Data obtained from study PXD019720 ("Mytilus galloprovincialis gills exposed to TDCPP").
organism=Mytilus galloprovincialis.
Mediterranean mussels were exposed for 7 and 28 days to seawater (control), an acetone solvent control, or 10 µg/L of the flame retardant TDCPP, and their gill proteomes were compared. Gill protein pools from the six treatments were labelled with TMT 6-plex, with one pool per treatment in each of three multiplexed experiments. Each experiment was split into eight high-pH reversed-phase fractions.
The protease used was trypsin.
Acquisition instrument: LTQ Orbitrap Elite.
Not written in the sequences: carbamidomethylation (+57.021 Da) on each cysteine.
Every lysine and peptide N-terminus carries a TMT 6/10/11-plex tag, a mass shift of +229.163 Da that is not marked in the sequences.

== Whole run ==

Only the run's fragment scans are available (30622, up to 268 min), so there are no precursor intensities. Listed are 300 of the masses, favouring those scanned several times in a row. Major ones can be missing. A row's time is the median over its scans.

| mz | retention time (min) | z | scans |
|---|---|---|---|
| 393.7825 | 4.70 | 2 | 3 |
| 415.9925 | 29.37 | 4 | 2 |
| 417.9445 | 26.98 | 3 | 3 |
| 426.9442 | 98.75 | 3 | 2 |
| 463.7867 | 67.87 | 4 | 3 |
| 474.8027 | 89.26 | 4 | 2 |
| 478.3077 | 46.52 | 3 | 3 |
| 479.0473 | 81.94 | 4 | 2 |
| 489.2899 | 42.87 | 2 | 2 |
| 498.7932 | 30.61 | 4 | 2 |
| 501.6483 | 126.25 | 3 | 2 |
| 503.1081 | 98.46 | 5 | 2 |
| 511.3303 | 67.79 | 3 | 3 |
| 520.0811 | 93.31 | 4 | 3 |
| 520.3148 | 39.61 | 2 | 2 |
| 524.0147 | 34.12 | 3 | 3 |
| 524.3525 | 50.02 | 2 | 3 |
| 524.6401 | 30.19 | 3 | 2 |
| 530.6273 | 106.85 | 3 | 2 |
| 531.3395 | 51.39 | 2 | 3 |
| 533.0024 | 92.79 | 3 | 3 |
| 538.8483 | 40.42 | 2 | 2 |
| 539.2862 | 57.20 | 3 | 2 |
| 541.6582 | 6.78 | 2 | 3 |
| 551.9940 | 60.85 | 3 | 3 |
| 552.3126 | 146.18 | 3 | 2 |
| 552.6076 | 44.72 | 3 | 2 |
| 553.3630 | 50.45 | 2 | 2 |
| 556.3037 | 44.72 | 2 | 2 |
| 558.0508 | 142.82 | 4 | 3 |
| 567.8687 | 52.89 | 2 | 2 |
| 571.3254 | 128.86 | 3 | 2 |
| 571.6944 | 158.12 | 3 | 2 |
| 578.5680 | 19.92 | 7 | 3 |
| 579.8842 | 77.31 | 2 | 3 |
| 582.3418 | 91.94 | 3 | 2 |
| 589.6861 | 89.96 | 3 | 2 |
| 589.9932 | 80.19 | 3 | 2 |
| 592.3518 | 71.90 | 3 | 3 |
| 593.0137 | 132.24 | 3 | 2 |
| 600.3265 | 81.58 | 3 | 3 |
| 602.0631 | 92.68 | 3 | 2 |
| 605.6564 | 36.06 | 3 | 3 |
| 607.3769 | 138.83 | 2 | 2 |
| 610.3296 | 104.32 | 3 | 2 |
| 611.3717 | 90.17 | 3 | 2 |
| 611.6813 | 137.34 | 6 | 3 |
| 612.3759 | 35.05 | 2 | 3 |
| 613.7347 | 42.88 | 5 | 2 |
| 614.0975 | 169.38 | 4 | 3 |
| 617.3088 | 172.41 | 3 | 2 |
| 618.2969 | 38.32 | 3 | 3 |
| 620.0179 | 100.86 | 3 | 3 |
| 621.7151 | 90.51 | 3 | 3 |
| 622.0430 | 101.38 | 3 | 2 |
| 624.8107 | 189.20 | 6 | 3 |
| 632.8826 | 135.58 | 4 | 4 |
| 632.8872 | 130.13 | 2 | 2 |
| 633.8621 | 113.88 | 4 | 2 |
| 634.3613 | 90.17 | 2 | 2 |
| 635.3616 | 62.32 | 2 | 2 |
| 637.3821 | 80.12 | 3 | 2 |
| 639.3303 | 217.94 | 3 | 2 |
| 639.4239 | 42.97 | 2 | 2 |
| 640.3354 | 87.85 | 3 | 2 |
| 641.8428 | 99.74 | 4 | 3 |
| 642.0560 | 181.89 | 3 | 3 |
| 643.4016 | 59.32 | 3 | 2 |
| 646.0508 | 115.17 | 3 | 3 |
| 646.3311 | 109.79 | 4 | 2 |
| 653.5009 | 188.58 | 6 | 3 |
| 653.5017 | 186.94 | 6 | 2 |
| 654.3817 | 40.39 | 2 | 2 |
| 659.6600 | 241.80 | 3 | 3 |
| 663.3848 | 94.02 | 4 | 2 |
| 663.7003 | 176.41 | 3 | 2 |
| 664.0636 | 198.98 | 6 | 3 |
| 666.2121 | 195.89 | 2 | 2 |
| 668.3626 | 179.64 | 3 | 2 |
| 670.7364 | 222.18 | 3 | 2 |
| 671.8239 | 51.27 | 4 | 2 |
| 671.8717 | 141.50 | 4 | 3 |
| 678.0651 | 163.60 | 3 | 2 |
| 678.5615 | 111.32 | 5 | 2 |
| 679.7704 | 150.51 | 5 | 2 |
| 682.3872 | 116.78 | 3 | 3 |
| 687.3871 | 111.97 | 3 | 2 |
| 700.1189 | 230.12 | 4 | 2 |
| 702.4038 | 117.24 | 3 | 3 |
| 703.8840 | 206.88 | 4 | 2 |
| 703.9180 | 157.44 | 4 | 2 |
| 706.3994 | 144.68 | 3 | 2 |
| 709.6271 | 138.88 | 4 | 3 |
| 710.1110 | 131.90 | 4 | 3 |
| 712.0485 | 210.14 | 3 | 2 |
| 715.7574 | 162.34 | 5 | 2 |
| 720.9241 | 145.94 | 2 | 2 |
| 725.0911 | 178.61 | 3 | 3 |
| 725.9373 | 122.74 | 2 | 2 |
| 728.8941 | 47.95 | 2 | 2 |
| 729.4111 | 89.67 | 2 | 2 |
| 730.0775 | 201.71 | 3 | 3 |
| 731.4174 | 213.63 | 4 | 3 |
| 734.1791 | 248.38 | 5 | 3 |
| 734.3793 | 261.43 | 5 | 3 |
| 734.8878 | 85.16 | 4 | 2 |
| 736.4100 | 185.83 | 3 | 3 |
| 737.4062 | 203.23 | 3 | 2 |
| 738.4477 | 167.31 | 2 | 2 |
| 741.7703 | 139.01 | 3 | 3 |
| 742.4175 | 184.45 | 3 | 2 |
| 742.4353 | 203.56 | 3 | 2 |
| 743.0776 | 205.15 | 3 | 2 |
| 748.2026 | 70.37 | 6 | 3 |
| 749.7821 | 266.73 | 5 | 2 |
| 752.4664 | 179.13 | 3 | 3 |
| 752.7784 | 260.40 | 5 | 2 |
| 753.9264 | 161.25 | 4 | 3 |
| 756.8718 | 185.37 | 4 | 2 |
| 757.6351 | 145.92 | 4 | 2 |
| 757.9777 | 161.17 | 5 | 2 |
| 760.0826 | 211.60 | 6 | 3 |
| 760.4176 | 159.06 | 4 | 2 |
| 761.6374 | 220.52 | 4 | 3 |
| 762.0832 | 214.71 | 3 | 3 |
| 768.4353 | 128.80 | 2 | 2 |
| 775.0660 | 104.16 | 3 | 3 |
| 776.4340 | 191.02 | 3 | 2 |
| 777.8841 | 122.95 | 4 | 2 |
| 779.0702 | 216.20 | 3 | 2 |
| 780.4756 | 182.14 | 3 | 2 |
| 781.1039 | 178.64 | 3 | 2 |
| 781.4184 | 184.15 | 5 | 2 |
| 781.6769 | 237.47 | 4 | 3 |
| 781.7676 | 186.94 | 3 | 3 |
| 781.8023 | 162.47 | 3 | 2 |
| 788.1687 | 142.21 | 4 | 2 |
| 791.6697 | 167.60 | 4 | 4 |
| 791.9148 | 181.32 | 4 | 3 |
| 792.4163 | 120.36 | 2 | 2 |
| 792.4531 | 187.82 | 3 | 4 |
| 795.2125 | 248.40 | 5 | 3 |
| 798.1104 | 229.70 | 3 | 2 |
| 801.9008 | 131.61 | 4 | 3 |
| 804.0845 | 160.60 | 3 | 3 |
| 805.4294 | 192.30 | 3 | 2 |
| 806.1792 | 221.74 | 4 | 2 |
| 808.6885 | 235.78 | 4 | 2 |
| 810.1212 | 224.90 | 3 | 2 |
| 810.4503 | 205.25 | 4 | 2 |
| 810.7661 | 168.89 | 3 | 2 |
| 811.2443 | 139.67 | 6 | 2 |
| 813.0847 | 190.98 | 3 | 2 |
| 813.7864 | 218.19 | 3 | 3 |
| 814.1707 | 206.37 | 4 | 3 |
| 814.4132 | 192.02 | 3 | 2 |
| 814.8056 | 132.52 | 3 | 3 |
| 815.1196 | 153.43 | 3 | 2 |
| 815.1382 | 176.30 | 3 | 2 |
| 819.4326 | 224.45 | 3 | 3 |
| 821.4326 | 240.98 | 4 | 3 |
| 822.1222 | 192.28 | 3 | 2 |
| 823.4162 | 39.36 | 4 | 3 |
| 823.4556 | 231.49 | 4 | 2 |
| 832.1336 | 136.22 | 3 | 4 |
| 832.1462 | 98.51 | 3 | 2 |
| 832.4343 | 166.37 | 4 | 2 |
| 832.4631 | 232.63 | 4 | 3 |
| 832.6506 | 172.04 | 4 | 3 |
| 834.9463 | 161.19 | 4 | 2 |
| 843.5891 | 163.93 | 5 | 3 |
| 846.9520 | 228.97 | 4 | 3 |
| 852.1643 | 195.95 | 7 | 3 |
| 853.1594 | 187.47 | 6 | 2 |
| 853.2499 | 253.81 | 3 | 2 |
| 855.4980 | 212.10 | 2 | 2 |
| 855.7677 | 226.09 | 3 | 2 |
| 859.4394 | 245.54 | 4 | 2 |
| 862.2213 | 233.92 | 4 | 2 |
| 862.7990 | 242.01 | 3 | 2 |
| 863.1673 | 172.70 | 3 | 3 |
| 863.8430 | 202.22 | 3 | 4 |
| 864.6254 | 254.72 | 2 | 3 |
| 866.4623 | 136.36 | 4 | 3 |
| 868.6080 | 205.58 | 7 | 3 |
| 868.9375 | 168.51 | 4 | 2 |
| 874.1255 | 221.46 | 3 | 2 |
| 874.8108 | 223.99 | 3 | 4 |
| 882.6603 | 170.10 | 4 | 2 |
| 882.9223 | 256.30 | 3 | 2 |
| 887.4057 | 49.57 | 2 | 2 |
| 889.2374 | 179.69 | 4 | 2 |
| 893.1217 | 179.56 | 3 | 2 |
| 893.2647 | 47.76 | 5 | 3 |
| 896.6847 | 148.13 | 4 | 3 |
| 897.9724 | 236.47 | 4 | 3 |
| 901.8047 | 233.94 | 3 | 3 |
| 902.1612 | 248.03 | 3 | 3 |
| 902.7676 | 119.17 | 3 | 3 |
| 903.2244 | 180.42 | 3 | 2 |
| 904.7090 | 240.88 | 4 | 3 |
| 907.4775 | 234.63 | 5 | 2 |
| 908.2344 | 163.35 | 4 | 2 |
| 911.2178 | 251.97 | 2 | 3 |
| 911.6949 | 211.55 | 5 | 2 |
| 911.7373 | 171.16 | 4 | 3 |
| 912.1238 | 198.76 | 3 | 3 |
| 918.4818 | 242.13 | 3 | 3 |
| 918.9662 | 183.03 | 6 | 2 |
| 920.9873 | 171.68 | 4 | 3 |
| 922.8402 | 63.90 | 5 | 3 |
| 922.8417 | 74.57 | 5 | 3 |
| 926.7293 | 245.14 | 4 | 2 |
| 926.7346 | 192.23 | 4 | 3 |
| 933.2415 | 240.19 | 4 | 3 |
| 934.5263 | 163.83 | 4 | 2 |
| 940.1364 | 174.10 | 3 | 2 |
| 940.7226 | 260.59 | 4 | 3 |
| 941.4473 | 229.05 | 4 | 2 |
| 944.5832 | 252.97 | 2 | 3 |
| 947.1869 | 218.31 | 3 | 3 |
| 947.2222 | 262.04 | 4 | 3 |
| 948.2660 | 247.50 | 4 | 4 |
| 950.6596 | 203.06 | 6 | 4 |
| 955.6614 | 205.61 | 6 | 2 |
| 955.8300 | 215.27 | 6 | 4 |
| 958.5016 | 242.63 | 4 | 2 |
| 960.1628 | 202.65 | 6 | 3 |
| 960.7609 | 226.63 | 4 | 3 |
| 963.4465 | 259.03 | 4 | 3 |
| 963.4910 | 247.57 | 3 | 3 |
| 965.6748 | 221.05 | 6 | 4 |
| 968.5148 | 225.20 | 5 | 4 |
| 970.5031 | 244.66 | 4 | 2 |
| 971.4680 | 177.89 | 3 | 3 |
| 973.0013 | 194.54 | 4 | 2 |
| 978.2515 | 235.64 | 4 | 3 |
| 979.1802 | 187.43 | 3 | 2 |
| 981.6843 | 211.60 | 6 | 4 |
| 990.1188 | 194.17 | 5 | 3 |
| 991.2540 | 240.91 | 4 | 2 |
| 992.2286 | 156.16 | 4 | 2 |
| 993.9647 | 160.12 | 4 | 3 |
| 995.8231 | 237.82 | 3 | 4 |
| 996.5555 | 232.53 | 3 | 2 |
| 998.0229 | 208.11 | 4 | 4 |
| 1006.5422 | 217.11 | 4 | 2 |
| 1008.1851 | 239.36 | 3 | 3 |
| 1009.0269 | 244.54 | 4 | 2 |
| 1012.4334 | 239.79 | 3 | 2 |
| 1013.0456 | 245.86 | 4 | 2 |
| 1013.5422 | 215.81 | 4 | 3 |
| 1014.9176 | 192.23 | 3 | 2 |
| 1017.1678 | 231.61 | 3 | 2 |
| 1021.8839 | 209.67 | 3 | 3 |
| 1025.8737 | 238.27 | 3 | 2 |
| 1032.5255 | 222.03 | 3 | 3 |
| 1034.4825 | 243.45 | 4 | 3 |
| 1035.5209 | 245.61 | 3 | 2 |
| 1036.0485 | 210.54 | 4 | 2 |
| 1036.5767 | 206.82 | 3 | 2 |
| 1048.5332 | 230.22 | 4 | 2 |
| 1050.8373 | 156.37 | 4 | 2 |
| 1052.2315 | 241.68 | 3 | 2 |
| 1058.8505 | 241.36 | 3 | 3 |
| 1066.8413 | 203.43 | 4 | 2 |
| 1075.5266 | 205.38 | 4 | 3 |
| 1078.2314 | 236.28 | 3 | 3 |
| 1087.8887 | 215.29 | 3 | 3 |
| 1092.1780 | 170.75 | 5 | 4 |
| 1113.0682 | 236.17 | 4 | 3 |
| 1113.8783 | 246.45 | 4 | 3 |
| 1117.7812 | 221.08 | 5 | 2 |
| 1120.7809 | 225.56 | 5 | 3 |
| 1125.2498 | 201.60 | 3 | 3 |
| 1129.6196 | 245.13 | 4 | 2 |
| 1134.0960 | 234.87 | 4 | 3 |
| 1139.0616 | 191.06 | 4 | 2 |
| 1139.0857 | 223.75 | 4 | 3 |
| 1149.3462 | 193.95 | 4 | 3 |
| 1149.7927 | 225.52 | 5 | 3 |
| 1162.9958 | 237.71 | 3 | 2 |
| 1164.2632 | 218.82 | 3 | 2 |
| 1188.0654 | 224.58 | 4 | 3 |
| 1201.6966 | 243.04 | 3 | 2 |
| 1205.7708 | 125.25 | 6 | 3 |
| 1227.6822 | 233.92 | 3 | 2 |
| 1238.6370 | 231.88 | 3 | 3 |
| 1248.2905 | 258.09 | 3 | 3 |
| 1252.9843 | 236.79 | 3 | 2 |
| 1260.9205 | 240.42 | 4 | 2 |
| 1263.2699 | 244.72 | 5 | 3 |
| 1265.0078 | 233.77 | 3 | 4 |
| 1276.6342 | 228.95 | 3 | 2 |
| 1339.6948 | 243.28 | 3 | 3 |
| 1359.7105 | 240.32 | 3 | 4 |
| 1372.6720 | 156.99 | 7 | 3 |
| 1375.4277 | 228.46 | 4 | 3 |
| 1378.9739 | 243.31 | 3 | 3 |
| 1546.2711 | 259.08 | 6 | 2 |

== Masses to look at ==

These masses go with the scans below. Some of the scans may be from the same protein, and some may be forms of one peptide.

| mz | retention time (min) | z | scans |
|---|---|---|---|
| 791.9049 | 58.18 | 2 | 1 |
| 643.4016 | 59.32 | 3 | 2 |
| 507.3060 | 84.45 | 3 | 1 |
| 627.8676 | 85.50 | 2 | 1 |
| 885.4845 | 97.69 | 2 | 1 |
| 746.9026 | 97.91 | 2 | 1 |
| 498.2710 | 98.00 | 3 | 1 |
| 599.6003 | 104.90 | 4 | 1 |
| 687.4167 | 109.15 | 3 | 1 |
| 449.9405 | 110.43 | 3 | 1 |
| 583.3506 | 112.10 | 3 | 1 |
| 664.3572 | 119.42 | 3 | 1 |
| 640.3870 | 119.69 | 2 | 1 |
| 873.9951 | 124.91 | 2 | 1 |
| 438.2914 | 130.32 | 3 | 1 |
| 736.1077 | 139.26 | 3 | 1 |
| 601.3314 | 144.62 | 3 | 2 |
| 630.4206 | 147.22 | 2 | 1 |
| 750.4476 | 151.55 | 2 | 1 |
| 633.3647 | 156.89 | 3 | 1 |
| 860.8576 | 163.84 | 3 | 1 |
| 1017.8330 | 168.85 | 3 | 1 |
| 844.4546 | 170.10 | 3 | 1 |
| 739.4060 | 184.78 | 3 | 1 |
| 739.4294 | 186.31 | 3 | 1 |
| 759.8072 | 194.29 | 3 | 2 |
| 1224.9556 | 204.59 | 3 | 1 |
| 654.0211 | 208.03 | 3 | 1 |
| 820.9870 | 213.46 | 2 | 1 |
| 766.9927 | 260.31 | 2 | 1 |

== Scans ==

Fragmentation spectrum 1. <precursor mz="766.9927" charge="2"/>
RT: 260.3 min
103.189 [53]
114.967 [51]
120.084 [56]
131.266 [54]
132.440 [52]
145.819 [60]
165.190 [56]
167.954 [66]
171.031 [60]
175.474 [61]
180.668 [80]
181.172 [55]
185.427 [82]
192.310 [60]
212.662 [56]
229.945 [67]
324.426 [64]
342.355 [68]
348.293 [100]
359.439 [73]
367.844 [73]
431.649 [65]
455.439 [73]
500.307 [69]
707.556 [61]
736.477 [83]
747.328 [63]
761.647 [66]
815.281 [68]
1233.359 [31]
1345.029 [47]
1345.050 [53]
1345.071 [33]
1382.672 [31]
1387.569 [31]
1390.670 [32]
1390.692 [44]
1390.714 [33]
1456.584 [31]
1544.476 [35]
First choice: not identified

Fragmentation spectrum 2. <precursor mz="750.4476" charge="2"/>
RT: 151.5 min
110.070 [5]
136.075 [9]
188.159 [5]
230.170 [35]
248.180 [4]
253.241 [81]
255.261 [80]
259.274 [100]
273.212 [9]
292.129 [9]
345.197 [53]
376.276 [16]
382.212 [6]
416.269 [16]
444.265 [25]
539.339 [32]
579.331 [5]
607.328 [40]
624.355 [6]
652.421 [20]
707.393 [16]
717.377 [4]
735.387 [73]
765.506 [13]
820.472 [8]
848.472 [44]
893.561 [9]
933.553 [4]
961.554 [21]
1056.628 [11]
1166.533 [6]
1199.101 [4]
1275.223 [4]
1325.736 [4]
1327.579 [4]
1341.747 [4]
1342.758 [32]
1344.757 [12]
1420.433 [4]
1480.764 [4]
First choice: DVYQLIYK
Confidence: 0.99
Source protein: Sulfhydryl light chain (MGAL_10B068363, A0A8B6GZU4)
Annotated peaks: Imm-Y = 136.075, whole tag = 230.170, int YQ = 292.129, b1 = 345.197, y1 = 376.276, a2 = 416.269, b2 = 444.265, y2 = 539.339, a3 = 579.331, b3 = 607.328, y3 = 652.421, a4 = 707.393, b4-H2O = 717.377, b4 = 735.387, y4 = 765.506, a5 = 820.472, b5 = 848.472, y5 = 893.561, b6 = 961.554, y6 = 1056.628

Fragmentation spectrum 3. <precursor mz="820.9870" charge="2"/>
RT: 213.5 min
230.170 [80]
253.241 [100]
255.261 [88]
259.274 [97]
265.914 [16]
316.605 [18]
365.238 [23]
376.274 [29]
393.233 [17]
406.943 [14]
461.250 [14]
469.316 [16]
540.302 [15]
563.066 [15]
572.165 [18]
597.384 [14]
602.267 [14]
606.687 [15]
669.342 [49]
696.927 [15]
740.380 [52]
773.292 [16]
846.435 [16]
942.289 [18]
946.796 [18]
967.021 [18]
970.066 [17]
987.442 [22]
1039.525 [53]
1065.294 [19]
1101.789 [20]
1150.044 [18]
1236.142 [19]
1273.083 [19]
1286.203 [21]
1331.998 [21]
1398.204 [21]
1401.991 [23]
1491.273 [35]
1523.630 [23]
First choice: YFEALADLIK
Confidence: 0.98
Source protein: Pyridoxal-dependent decarboxylase domain-containing protein 1 (MGAL_10B068732, A0A8B6GC89)
Annotated peaks: whole tag = 230.170, a1 = 365.238, y1 = 376.274, b1 = 393.233, b2 = 540.302, b3 = 669.342, b4 = 740.380, b7 = 1039.525

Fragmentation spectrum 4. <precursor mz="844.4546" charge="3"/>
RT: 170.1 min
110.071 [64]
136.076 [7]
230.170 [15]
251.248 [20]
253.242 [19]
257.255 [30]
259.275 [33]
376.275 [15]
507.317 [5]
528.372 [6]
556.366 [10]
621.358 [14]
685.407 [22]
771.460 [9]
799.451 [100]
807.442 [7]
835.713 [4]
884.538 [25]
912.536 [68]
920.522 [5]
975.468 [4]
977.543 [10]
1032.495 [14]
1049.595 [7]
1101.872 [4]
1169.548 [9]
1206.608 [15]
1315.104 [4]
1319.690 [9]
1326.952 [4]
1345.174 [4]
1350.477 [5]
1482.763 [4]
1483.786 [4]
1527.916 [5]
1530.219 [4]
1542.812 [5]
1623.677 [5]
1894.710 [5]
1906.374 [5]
First choice: GIGVENIHYLNDGLWNMK
Confidence: 0.99
Source protein: PUA domain protein (MGAL_10B037976, A0A8B6BM23)
Annotated peaks: Imm-H = 110.071, Imm-Y = 136.076, whole tag = 230.170, y1 = 376.275, y2 = 507.317, a4 = 528.372, b4 = 556.366, y3 = 621.358, b5 = 685.407, a6 = 771.460, b6 = 799.451, y4 = 807.442, a7 = 884.538, b7 = 912.536, y5 = 920.522, y6 = 977.543, b8 = 1049.595, y8 = 1206.608, y9 = 1319.690, y10 = 1482.763

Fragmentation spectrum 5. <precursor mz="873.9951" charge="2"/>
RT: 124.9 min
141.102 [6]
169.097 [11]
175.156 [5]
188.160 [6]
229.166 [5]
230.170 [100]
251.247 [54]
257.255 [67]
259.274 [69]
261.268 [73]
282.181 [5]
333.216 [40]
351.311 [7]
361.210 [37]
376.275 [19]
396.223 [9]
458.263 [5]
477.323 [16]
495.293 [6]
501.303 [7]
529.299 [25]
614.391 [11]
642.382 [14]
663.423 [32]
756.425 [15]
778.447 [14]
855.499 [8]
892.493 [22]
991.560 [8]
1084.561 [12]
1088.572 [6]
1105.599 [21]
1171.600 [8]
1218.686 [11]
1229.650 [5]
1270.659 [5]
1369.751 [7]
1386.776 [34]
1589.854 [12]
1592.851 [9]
First choice: MPAINVNDSVTK
Confidence: 0.99
Source protein: Adenosylhomocysteinase (MGAL_10B091492, A0A8B6DSL8)
Annotated peaks: int PA-CO = 141.102, int PA = 169.097, whole tag = 230.170, int PAI = 282.181, a1 = 333.216, b1 = 361.210, y1 = 376.275, int PAIN = 396.223, b2 = 458.263, y2 = 477.323, int PAINV = 495.293, a3 = 501.303, b3 = 529.299, a4 = 614.391, b4 = 642.382, y4 = 663.423, b5 = 756.425, y5 = 778.447, b6 = 855.499, y6 = 892.493, y7 = 991.560, b8 = 1084.561, y8-NH3 = 1088.572, y8 = 1105.599, b9 = 1171.600, y9 = 1218.686, b10 = 1270.659, y11-NH3 = 1369.751, y11 = 1386.776

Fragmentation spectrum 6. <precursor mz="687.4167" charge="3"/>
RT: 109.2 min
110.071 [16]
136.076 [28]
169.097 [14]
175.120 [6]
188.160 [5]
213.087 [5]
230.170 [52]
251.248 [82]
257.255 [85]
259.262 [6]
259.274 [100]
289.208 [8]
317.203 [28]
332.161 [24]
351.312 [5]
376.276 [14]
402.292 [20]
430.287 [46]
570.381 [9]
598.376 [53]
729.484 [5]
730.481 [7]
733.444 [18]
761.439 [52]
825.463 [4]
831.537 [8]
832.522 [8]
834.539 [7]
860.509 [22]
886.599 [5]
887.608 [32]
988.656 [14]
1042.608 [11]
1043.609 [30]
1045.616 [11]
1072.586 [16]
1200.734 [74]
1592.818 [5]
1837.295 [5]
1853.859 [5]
First choice: SLPAYVPDTPGKK
Confidence: 0.99
Source protein: La-related protein 1 (MGAL_10B072691, A0A8B6HTX5)
Annotated peaks: Imm-Y = 136.076, int PA = 169.097, int PD = 213.087, whole tag = 230.170, a1 = 289.208, b1 = 317.203, int PAY = 332.161, y1 = 376.276, a2 = 402.292, b2 = 430.287, a4 = 570.381, b4 = 598.376, a5 = 733.444, b5 = 761.439, int PDTPGK = 825.463, b6 = 860.509, y4 = 887.608, y5 = 988.656, b8 = 1072.586, y7 = 1200.734

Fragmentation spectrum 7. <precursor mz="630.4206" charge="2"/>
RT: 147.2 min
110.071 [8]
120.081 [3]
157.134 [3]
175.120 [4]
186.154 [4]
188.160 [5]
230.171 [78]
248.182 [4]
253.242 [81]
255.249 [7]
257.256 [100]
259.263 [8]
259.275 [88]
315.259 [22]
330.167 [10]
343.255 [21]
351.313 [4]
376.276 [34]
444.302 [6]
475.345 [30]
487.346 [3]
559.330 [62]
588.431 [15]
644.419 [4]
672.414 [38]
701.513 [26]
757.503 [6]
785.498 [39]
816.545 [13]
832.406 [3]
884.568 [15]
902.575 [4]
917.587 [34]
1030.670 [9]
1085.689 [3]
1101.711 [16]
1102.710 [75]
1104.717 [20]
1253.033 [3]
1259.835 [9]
First choice: ITDLIVK
Confidence: 0.90
Source protein: L-fuconate dehydratase (MGAL_10B032926, A0A8B6GRW0)
Annotated peaks: whole tag = 230.171, a1 = 315.259, int TDL = 330.167, b1 = 343.255, y1 = 376.276, b2 = 444.302, y2 = 475.345, b3 = 559.330, y3 = 588.431, a4 = 644.419, b4 = 672.414, y4 = 701.513, a5 = 757.503, b5 = 785.498, y5 = 816.545, b6 = 884.568, y6 = 917.587, precursor = 1259.835

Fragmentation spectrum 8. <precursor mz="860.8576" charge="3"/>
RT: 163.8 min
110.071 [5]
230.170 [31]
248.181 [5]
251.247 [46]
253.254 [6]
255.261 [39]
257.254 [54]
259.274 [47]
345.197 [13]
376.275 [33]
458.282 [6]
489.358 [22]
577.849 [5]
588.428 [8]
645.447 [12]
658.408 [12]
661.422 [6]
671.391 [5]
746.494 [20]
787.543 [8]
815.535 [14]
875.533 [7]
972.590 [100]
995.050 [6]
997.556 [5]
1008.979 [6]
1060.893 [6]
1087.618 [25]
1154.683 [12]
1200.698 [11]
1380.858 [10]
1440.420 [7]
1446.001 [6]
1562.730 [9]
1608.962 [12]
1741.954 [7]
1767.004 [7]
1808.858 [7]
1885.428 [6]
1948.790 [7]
First choice: DIKPQNLLLDPETGVLK
Confidence: 0.99
Source protein: Glycogen synthase kinase 3 beta (MGAL_10B067063, A0A8B6CP94)
Annotated peaks: whole tag = 230.170, b1 = 345.197, y1 = 376.275, b2 = 458.282, y2 = 489.358, b6++ = 577.849, y3 = 588.428, y4 = 645.447, y5 = 746.494, a3 = 787.543, b3 = 815.535, y6 = 875.533, y7 = 972.590, y8 = 1087.618, b6 = 1154.683, y9 = 1200.698, b8 = 1380.858, b10 = 1608.962

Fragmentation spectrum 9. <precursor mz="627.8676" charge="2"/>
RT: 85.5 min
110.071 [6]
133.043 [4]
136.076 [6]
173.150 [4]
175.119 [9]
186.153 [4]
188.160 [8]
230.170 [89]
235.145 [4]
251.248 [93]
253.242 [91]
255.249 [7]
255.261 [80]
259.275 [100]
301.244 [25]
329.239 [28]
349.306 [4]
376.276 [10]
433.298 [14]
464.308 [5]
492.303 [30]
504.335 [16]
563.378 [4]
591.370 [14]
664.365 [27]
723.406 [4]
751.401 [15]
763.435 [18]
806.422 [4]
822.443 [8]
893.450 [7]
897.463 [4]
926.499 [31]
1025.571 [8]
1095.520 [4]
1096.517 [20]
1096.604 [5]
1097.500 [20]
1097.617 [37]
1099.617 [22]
First choice: VYVCAGK
Confidence: 0.99
Source protein: Doublecortin domain-containing protein (MGAL_10B075955, A0A8B6D304)
Annotated peaks: Imm-C(cam) = 133.043, Imm-Y = 136.076, whole tag = 230.170, a1 = 301.244, b1 = 329.239, y1 = 376.276, y2 = 433.298, a2 = 464.308, b2 = 492.303, y3 = 504.335, a3 = 563.378, b3 = 591.370, y4 = 664.365, a4 = 723.406, b4 = 751.401, y5 = 763.435, b5 = 822.443, y6 = 926.499

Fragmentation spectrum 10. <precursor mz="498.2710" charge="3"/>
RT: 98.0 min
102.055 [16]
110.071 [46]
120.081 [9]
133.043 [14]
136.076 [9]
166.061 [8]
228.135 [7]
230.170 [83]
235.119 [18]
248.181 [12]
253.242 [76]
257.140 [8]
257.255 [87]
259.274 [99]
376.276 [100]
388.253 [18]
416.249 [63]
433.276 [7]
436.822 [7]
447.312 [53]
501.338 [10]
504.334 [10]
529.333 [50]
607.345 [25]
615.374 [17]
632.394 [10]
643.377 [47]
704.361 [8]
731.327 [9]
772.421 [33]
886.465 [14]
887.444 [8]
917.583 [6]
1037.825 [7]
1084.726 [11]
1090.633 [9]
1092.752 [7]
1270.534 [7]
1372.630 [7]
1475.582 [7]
First choice: WINENCAK
Confidence: 0.99
Source protein: Adenosylhomocysteinase (MGAL_10B091492, A0A8B6DSL8)
Annotated peaks: Imm-E = 102.055, Imm-C(cam) = 133.043, int IN = 228.135, whole tag = 230.170, y1 = 376.276, a1 = 388.253, b1 = 416.249, y2 = 447.312, a2 = 501.338, b2 = 529.333, y3 = 607.345, a3 = 615.374, b3 = 643.377, y4-NH3 = 704.361, b4 = 772.421, b5 = 886.465

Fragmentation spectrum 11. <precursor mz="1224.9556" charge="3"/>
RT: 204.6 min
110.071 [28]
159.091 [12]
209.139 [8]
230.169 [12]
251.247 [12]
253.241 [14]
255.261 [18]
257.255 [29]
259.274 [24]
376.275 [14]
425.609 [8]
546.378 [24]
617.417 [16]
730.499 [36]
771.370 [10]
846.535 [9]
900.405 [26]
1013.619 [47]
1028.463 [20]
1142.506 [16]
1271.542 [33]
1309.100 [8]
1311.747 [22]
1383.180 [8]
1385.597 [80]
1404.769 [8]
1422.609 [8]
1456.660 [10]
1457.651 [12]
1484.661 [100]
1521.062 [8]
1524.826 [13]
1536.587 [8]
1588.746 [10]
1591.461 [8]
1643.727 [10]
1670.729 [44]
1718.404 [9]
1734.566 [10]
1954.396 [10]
First choice: FCSFEGANENVWHVLEVNPNSPADLAGLK
Confidence: 0.99
Source protein: PDZ GRASP-type domain-containing protein (MGAL_10B008365, A0A8B6BRR1)
Annotated peaks: Imm-H = 110.071, Imm-W = 159.091, whole tag = 230.169, y1 = 376.275, y3 = 546.378, y4 = 617.417, y5 = 730.499, b4 = 771.370, b5 = 900.405, y8 = 1013.619, b7 = 1028.463, b8 = 1142.506, b9 = 1271.542, y11 = 1311.747, b10 = 1385.597, a11 = 1456.660, a11 isotope = 1457.651, b11 = 1484.661, b12 = 1670.729

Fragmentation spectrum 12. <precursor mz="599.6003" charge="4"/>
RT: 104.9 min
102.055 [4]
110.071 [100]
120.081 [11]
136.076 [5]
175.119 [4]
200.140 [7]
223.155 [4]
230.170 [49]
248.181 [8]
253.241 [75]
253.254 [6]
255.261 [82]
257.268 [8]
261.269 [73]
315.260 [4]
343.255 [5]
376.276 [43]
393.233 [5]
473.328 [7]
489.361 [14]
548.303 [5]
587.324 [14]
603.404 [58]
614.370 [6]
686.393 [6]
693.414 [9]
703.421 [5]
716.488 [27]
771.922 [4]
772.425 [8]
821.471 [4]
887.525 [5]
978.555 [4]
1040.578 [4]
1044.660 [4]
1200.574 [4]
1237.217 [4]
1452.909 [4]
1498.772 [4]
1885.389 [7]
First choice: IEDVKPEGSEHINLK
Confidence: 0.99
Source protein: Small ubiquitin-related modifier (MGAL_10B028071, A0A8B6BTU3)
Annotated peaks: Imm-E = 102.055, Imm-H = 110.071, whole tag = 230.170, a1 = 315.260, b1 = 343.255, y1 = 376.276, y2 = 489.361, b3 = 587.324, y3 = 603.404, b4 = 686.393, y4 = 716.488, b10++ = 771.922

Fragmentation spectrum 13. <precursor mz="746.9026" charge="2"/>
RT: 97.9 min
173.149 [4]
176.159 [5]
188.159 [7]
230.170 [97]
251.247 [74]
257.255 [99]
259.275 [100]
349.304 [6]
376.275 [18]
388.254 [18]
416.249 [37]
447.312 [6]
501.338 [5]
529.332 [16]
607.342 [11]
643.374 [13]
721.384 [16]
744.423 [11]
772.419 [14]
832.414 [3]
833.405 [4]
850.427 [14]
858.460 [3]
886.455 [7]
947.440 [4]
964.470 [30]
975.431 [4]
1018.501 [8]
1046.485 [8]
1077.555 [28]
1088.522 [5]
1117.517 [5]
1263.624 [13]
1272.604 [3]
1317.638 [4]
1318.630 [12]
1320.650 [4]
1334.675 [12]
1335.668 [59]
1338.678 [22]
The same neutral mass as scan 10, at another charge and at about the same time. Shared peaks include scan 10's b1, b2, b3, b4, b5, y1, y2 and y3.
First choice: WINENCAK
Confidence: 0.99
Source protein: Adenosylhomocysteinase (MGAL_10B091492, A0A8B6DSL8)
Annotated peaks: whole tag = 230.170, y1 = 376.275, a1 = 388.254, b1 = 416.249, y2 = 447.312, a2 = 501.338, b2 = 529.332, y3 = 607.342, b3 = 643.374, y4 = 721.384, a4 = 744.423, b4 = 772.419, y5-H2O = 832.414, y5-NH3 = 833.405, y5 = 850.427, a5 = 858.460, b5 = 886.455, y6-NH3 = 947.440, y6 = 964.470, a6 = 1018.501, b6 = 1046.485, y7 = 1077.555, b7 = 1117.517

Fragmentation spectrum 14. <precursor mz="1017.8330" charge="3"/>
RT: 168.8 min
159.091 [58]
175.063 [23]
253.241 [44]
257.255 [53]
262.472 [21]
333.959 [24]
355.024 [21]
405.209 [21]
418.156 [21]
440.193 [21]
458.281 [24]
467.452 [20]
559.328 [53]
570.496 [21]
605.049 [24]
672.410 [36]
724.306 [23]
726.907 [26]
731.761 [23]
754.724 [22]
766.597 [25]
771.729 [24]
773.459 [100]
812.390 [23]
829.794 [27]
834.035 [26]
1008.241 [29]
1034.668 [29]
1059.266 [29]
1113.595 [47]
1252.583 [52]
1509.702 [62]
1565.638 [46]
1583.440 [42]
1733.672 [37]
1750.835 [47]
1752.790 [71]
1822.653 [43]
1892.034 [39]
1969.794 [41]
First choice: EVTITPN(+0.98)GAWGGEGSLGCGIGYGYLHR
Confidence: 0.80
Other possibilities: other, 0.20
Source protein: PDZ GRASP-type domain-containing protein (MGAL_10B008365, A0A8B6BRR1), if the peptide is right
Annotated peaks: Imm-W = 159.091, b2 = 458.281, b3 = 559.328, b4 = 672.410, b5 = 773.459, b9 = 1113.595, y11 = 1252.583, y17 = 1752.790

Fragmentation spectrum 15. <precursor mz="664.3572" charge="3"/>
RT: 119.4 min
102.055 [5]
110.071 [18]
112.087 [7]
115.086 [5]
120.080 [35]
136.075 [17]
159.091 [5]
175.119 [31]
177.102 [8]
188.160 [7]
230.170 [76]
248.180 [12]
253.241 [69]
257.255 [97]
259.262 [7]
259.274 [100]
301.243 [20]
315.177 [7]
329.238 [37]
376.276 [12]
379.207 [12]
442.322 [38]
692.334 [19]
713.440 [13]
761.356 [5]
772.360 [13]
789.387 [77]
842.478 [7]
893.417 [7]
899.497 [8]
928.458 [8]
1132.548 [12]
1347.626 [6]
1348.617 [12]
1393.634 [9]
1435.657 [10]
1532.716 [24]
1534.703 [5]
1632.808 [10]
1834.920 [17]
First choice: VIPSSEGFRPPSEGFR
Confidence: 0.99
Source protein: Epidermal growth factor receptor kinase substrate 8 (MGAL_10B049922, A0A8B6GL66)
Annotated peaks: Imm-E = 102.055, Imm-R-NH3 = 112.087, Imm-F = 120.080, y1 = 175.119, whole tag = 230.170, a1 = 301.243, b1 = 329.238, y3 = 379.207, b2 = 442.322, y6 = 692.334, b5 = 713.440, y7-NH3 = 772.360, y7 = 789.387, b6 = 842.478, b7 = 899.497, y8-NH3 = 928.458, y10-NH3 = 1132.548, y12-NH3 = 1348.617, y13-NH3 = 1435.657, y14-NH3 = 1532.716

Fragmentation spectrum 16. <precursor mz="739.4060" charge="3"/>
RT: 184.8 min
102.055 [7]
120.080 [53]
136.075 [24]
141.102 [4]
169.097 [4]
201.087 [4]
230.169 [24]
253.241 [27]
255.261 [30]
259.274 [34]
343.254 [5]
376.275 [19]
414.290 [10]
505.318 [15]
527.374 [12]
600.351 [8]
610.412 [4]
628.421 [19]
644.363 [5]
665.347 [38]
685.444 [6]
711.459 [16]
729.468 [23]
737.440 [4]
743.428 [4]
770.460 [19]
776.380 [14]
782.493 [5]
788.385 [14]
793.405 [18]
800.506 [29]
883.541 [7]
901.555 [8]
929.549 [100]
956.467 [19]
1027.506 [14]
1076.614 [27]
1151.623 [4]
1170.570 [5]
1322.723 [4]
First choice: IALTTAEFLAYQCEK
Confidence: 0.99
Source protein: Vacuolar proton pump subunit B (MGAL_10B038217, A0A8B6E240)
Annotated peaks: Imm-E = 102.055, Imm-F = 120.080, Imm-Y = 136.075, int AE = 201.087, whole tag = 230.169, b1 = 343.254, y1 = 376.275, b2 = 414.290, y2 = 505.318, b3 = 527.374, b4-H2O = 610.412, b4 = 628.421, y3 = 665.347, b5-H2O = 711.459, b5 = 729.468, y4-NH3 = 776.380, b6-H2O = 782.493, y4 = 793.405, b6 = 800.506, a7 = 901.555, b7 = 929.549, y5 = 956.467, y6 = 1027.506, b8 = 1076.614
Probable co-eluting peptide: GIAELGIYPAVDPLDSNSR/3 at m/z 739.40, with b4 = 600.351, b6 = 770.460, y7 = 788.385, b7 = 883.541, y11 = 1170.570

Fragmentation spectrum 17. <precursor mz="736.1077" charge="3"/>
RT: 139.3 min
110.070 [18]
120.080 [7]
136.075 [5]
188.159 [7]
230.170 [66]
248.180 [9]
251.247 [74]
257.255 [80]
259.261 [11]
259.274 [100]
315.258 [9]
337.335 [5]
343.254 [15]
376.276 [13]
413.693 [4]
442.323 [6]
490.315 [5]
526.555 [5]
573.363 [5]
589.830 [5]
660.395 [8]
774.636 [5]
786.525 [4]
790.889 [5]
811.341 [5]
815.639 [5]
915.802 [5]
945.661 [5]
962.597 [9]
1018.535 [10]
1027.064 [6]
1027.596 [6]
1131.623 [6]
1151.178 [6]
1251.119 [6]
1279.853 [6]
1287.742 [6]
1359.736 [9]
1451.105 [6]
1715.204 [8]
First choice: LVMSTQEILDKNK
Confidence: 0.99
Source protein: PUA domain protein (MGAL_10B037976, A0A8B6BM23)
Annotated peaks: whole tag = 230.170, a1 = 315.258, b1 = 343.254, y1 = 376.276, b2 = 442.323, y2 = 490.315, b3 = 573.363, b4 = 660.395, y4 = 962.597, b7 = 1018.535, b8 = 1131.623, b10 = 1359.736

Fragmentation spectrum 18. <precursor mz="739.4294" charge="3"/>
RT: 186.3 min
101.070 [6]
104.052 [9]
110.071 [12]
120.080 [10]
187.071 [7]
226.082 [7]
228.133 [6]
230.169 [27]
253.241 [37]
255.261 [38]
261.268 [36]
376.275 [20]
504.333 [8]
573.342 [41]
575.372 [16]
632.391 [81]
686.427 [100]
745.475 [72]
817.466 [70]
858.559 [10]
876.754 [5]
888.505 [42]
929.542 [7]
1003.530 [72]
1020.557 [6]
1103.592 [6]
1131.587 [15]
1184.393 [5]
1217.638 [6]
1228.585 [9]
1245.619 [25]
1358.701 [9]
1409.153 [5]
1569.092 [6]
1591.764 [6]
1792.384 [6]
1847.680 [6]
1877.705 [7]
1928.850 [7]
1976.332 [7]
First choice: ITEIMADQNLILGAQK
Confidence: 0.99
Source protein: Spermatogenesis-associated protein 4 (MGAL_10B010833, A0A8B6BNQ4)
Annotated peaks: Imm-Q = 101.070, Imm-M = 104.052, int AD = 187.071, int NL = 228.133, whole tag = 230.169, y1 = 376.275, y2 = 504.333, b3 = 573.342, y3 = 575.372, y4 = 632.391, b4 = 686.427, y5 = 745.475, b5 = 817.466, y6 = 858.559, b6 = 888.505, b7 = 1003.530, a8 = 1103.592, b8 = 1131.587

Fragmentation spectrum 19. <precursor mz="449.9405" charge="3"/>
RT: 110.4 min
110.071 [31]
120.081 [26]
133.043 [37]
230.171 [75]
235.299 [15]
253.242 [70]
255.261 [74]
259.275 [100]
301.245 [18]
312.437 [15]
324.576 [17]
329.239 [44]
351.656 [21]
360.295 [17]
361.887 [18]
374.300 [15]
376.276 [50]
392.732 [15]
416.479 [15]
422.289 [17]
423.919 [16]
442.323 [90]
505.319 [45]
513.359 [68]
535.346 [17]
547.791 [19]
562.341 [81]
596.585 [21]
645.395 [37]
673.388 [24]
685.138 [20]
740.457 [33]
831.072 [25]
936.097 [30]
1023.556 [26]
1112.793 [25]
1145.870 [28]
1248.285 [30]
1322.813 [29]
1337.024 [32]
First choice: VIACIGEK
Confidence: 0.99
Source protein: Triosephosphate isomerase (MGAL_10B024853, A0A8B6BTY3)
Annotated peaks: Imm-C(cam) = 133.043, whole tag = 230.171, a1 = 301.245, b1 = 329.239, y1 = 376.276, b2 = 442.323, y2 = 505.319, b3 = 513.359, y3 = 562.341, a4 = 645.395, b4 = 673.388

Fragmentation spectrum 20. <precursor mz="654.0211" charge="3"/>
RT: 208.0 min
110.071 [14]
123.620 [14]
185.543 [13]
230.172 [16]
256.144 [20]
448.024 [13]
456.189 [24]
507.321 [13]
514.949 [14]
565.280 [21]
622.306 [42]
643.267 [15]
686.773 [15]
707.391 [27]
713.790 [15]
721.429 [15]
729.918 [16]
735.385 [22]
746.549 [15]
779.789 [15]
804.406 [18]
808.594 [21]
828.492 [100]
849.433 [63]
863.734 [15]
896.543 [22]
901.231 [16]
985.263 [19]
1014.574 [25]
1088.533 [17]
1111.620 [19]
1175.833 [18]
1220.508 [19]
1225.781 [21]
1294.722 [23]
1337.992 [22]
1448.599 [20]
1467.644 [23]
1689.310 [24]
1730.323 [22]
First choice: YGDGLNPWGDIIAIAR
Confidence: 0.90
Source protein: Methyltransferase FkbM domain-containing protein (MGAL_10B075605, A0A8B6FP44)
Annotated peaks: whole tag = 230.172, int PWGD = 456.189, b3 = 565.280, b4 = 622.306, a5 = 707.391, b5 = 735.385, y8 = 828.492, b6 = 849.433, y9 = 1014.574, y10 = 1111.620

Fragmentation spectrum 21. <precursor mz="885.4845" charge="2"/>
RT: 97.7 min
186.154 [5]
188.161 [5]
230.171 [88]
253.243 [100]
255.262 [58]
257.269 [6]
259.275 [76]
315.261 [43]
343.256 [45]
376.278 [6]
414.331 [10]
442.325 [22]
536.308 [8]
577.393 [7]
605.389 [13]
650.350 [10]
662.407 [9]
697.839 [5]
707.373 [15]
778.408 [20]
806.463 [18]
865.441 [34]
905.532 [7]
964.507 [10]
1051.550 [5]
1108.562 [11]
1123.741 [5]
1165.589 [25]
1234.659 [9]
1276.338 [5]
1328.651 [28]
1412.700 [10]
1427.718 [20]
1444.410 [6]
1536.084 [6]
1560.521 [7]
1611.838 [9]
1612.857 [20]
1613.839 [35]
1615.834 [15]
First choice: IVYGGSVSAGNCK
Confidence: 0.99
Source protein: Triosephosphate isomerase (MGAL_10B024853, A0A8B6BTY3)
Annotated peaks: whole tag = 230.171, a1 = 315.261, b1 = 343.256, y1 = 376.278, a2 = 414.331, b2 = 442.325, y2 = 536.308, a3 = 577.393, b3 = 605.389, y3 = 650.350, b4 = 662.407, y4 = 707.373, y5 = 778.408, b6 = 806.463, y6 = 865.441, b7 = 905.532, y7 = 964.507, y8 = 1051.550, y9 = 1108.562, y10 = 1165.589, b11 = 1234.659, y11 = 1328.651, y12 = 1427.718

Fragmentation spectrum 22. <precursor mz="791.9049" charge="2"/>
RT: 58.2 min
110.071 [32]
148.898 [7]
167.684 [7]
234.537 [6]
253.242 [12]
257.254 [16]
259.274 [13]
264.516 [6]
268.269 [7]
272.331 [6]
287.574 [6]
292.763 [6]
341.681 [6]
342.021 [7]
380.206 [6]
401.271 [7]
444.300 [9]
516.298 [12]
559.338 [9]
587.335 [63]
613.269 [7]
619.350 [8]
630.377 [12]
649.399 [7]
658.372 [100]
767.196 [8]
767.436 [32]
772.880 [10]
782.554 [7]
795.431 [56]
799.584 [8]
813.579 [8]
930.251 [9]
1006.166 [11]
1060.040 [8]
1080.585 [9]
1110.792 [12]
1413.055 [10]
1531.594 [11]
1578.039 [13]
First choice: SAGAAAHPDQSTQL
Confidence: 0.90
Source protein: Vacuolar proton pump subunit B (MGAL_10B038217, A0A8B6E240)
Annotated peaks: Imm-H = 110.071, b4 = 516.298, a5 = 559.338, b5 = 587.335, a6 = 630.377, b6 = 658.372, a7 = 767.436, b7 = 795.431

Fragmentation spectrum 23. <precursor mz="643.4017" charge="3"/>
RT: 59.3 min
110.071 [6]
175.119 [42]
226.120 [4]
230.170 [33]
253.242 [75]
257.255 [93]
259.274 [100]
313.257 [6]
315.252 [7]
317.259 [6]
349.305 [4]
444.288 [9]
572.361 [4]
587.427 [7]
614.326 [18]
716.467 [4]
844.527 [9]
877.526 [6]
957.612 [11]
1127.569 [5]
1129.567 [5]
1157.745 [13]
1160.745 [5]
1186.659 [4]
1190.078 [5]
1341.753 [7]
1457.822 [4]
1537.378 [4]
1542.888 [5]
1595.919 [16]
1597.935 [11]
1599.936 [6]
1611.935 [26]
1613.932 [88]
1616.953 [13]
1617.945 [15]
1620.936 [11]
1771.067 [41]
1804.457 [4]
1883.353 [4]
First choice: KEQIKPQVDR
Confidence: 0.90
Source protein: Adenosylhomocysteinase (MGAL_10B091492, A0A8B6DSL8)
Annotated peaks: y1 = 175.119, whole tag = 230.170, b1 = 587.427, y5 = 614.326, b2 = 716.467, b3 = 844.527, b4 = 957.612, y9 = 1341.753

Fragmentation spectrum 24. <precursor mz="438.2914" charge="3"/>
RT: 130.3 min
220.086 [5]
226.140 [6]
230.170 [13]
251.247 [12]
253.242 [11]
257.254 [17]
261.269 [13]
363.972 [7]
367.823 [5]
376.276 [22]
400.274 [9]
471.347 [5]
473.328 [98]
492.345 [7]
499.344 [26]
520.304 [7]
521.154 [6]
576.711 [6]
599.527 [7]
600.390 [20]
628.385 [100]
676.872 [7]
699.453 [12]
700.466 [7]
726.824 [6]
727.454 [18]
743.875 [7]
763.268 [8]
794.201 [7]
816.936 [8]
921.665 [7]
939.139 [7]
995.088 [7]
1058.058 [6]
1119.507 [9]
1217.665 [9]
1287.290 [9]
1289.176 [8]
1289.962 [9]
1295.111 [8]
First choice: IGVEVLPK
Confidence: 0.99
Source protein: Adenosylhomocysteinase (MGAL_10B091492, A0A8B6DSL8)
Annotated peaks: whole tag = 230.170, y1 = 376.276, b2 = 400.274, a3 = 471.347, y2 = 473.328, b3 = 499.344, a4 = 600.390, b4 = 628.385, b5 = 727.454

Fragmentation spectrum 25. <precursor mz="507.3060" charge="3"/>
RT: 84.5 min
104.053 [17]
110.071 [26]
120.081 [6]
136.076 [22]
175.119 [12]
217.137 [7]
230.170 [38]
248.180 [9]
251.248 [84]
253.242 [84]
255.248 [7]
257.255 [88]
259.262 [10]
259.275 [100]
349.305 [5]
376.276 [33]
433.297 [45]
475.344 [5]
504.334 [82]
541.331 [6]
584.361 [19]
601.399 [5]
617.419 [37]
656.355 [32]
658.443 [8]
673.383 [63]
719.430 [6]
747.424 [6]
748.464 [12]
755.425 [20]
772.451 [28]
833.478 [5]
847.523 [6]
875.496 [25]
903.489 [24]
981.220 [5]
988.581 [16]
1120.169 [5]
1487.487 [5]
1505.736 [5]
First choice: RATDVMLAGK
Confidence: 0.99
Source protein: Adenosylhomocysteinase (MGAL_10B091492, A0A8B6DSL8)
Annotated peaks: Imm-M = 104.053, whole tag = 230.170, y1 = 376.276, y2 = 433.297, y3 = 504.334, b3-NH3 = 541.331, y4 = 617.419, b4-NH3 = 656.355, b4 = 673.383, y5 = 748.464, b5-NH3 = 755.425, b5 = 772.451, y6 = 847.523, a6 = 875.496, b6 = 903.489

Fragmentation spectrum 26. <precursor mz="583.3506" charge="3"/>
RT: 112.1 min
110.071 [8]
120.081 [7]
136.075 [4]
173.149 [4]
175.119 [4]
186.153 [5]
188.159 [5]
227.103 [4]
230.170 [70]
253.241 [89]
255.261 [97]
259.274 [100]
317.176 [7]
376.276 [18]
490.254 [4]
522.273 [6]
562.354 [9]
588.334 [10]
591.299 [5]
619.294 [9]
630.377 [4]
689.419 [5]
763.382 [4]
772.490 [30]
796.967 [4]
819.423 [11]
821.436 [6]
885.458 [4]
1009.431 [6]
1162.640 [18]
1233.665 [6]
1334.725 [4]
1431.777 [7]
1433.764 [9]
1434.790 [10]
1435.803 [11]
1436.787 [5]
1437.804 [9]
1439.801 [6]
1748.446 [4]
First choice: MEEKPLWK
Confidence: 0.85
Other possibilities: other, 0.15
Source protein: L-fuconate dehydratase (MGAL_10B032926, A0A8B6GRW0)
Annotated peaks: whole tag = 230.170, y1 = 376.276, b2 = 490.254, y2 = 562.354, a3 = 591.299, b3 = 619.294, y4 = 772.490

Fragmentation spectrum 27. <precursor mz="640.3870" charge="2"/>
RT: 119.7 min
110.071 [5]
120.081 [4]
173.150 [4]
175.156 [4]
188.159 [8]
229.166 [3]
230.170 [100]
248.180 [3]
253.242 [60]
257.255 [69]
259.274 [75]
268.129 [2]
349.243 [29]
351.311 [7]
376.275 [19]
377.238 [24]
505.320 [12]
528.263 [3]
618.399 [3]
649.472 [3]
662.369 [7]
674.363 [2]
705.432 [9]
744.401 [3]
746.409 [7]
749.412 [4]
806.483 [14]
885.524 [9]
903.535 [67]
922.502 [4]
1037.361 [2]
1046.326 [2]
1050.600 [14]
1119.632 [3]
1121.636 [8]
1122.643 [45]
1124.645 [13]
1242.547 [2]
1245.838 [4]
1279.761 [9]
First choice: FPTSLEK
Confidence: 0.99
Source protein: L-fuconate dehydratase (MGAL_10B032926, A0A8B6GRW0)
Annotated peaks: Imm-F = 120.081, whole tag = 230.170, a1 = 349.243, y1 = 376.275, b1 = 377.238, y2 = 505.320, int PTSLE = 528.263, y3 = 618.399, b4 = 662.369, y4 = 705.432, y5 = 806.483, y6-H2O = 885.524, y6 = 903.535, precursor = 1279.761

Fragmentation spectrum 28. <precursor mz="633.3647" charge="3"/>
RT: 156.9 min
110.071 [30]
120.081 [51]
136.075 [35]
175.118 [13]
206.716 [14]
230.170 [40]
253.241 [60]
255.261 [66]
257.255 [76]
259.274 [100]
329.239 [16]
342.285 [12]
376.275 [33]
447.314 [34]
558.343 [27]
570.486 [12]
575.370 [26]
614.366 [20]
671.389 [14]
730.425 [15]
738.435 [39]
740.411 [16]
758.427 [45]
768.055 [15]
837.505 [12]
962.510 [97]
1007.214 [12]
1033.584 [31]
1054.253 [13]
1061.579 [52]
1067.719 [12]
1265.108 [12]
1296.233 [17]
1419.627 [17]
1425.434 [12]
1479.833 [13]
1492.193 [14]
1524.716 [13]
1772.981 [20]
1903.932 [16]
First choice: VIGN(+0.98)GSFGVVYQAK
Confidence: 0.95
Source protein: Glycogen synthase kinase 3 beta (MGAL_10B067063, A0A8B6CP94)
Annotated peaks: Imm-F = 120.081, Imm-Y = 136.075, whole tag = 230.170, b1 = 329.239, y1 = 376.275, y2 = 447.314, y3-NH3 = 558.343, y3 = 575.370, b4 = 614.366, b5 = 671.389, a6 = 730.425, y4 = 738.435, b6-H2O = 740.411, b6 = 758.427, y5 = 837.505, b8 = 962.510, a9 = 1033.584, b9 = 1061.579

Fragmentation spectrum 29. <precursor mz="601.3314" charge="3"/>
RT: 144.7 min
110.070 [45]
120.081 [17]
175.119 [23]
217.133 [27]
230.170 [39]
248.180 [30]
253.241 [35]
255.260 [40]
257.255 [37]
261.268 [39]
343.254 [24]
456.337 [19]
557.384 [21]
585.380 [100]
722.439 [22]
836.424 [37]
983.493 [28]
First choice: LLEHPFFQADLSR
Confidence: 0.99
Source protein: Mitogen-activated protein kinase kinase kinase kinase 3 (MGAL_10B049244, A0A8B6GB19)
Annotated peaks: Imm-H = 110.070, Imm-F = 120.081, y1 = 175.119, whole tag = 230.170, b1 = 343.254, b2 = 456.337, a3 = 557.384, b3 = 585.380, b4 = 722.439, y7 = 836.424, y8 = 983.493

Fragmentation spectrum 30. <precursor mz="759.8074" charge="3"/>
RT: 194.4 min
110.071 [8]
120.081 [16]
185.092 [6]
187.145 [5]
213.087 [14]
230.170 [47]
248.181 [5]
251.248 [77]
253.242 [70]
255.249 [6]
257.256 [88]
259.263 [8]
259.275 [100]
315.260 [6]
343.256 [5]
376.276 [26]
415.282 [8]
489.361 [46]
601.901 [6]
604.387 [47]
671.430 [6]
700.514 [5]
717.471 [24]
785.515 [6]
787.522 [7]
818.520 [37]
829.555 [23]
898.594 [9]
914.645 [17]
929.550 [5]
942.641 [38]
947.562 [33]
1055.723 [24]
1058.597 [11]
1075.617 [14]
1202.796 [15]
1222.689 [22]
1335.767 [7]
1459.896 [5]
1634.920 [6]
First choice: LKELIFQETLDLK
Confidence: 0.99
Source protein: Mitogen-activated protein kinase (MGAL_10B053474, A0A8B6BY54)
Annotated peaks: Imm-F = 120.081, whole tag = 230.170, a1 = 315.260, b1 = 343.256, y1 = 376.276, b3++ = 415.282, y2 = 489.361, b6++ = 601.901, y3 = 604.387, b2 = 700.514, y4 = 717.471, y5 = 818.520, b3 = 829.555, a4 = 914.645, y6-H2O = 929.550, b4 = 942.641, y6 = 947.562, b5 = 1055.723, y7-NH3 = 1058.597, y7 = 1075.617, b6 = 1202.796, y8 = 1222.689, y9 = 1335.767, b8 = 1459.896

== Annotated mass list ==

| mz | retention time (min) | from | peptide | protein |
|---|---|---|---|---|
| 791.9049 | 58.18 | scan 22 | SAGAAAHPDQSTQL | Vacuolar proton pump subunit B (A0A8B6E240) |
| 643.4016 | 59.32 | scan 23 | KEQIKPQVDR | Adenosylhomocysteinase (A0A8B6DSL8) |
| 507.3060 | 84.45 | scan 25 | RATDVMLAGK | Adenosylhomocysteinase (A0A8B6DSL8) |
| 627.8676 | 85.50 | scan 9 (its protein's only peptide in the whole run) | VYVCAGK | Doublecortin domain-containing protein (A0A8B6D304) (rests on one peptide) |
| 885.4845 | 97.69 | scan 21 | IVYGGSVSAGNCK | Triosephosphate isomerase (A0A8B6BTY3) |
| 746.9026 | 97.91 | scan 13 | WINENCAK | Adenosylhomocysteinase (A0A8B6DSL8) |
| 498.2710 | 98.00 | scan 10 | WINENCAK | Adenosylhomocysteinase (A0A8B6DSL8) |
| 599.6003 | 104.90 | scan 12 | IEDVKPEGSEHINLK | Small ubiquitin-related modifier (A0A8B6BTU3) |
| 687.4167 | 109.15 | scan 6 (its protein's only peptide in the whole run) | SLPAYVPDTPGKK | La-related protein 1 (A0A8B6HTX5) (rests on one peptide) |
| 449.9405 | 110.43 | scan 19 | VIACIGEK | Triosephosphate isomerase (A0A8B6BTY3) |
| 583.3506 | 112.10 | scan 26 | MEEKPLWK | L-fuconate dehydratase (A0A8B6GRW0) |
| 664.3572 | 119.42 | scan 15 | VIPSSEGFRPPSEGFR | Epidermal growth factor receptor kinase substrate 8 (A0A8B6GL66) |
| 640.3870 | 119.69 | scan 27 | FPTSLEK | L-fuconate dehydratase (A0A8B6GRW0) |
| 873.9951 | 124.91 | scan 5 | MPAINVNDSVTK | Adenosylhomocysteinase (A0A8B6DSL8) |
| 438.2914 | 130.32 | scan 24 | IGVEVLPK | Adenosylhomocysteinase (A0A8B6DSL8) |
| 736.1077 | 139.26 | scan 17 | LVMSTQEILDKNK | PUA domain protein (A0A8B6BM23) |
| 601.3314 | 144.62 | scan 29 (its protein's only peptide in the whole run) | LLEHPFFQADLSR | Mitogen-activated protein kinase kinase kinase kinase 3 (A0A8B6GB19) (rests on one peptide) |
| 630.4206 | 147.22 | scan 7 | ITDLIVK | L-fuconate dehydratase (A0A8B6GRW0) |
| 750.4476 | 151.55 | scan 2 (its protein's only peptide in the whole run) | DVYQLIYK | Sulfhydryl light chain (A0A8B6GZU4) (rests on one peptide) |
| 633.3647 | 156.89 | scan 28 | VIGN(+0.98)GSFGVVYQAK | Glycogen synthase kinase 3 beta (A0A8B6CP94) |
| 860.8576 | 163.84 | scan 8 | DIKPQNLLLDPETGVLK | Glycogen synthase kinase 3 beta (A0A8B6CP94) |
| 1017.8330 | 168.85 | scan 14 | EVTITPN(+0.98)GAWGGEGSLGCGIGYGYLHR (uncertain) | PDZ GRASP-type domain-containing protein (A0A8B6BRR1), if the peptide is right |
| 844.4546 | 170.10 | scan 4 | GIGVENIHYLNDGLWNMK | PUA domain protein (A0A8B6BM23) |
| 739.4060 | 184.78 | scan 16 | IALTTAEFLAYQCEK | Vacuolar proton pump subunit B (A0A8B6E240) |
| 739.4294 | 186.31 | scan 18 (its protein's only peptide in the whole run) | ITEIMADQNLILGAQK | Spermatogenesis-associated protein 4 (A0A8B6BNQ4) (rests on one peptide) |
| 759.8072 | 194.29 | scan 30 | LKELIFQETLDLK | Mitogen-activated protein kinase (A0A8B6BY54) |
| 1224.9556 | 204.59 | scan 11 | FCSFEGANENVWHVLEVNPNSPADLAGLK | PDZ GRASP-type domain-containing protein (A0A8B6BRR1) |
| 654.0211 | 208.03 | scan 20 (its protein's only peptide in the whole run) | YGDGLNPWGDIIAIAR | Methyltransferase FkbM domain-containing protein (A0A8B6FP44) (rests on one peptide) |
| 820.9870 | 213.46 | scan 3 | YFEALADLIK | Pyridoxal-dependent decarboxylase domain-containing protein 1 (A0A8B6GC89) |
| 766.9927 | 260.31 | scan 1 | no label | - |

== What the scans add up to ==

- Scans 4 and 17: 2 peptides of PUA domain protein (MGAL_10B037976, A0A8B6BM23). These scans cover residues 149-179 of its 182 residues.
- Scans 5, 10, 13, 23, 24 and 25: 5 peptides of Adenosylhomocysteinase (MGAL_10B091492, A0A8B6DSL8). These scans cover residues 176-187, 206-215, 311-328 and 382-389 of its 433 residues.
- Scans 7, 26 and 27: 3 peptides of L-fuconate dehydratase (MGAL_10B032926, A0A8B6GRW0). These scans cover residues 7-13, 17-23 and 128-135 of its 393 residues.
- Scans 8 and 28: 2 peptides of Glycogen synthase kinase 3 beta (MGAL_10B067063, A0A8B6CP94). These scans cover residues 59-72 and 179-195 of its 411 residues.
- Scans 16 and 22: 2 peptides of Vacuolar proton pump subunit B (MGAL_10B038217, A0A8B6E240). These scans cover residues 181-195 and 415-428 of its 428 residues.
- Scans 19 and 21: 2 peptides of Triosephosphate isomerase (MGAL_10B024853, A0A8B6BTY3). These scans cover residues 124-131 and 209-221 of its 251 residues.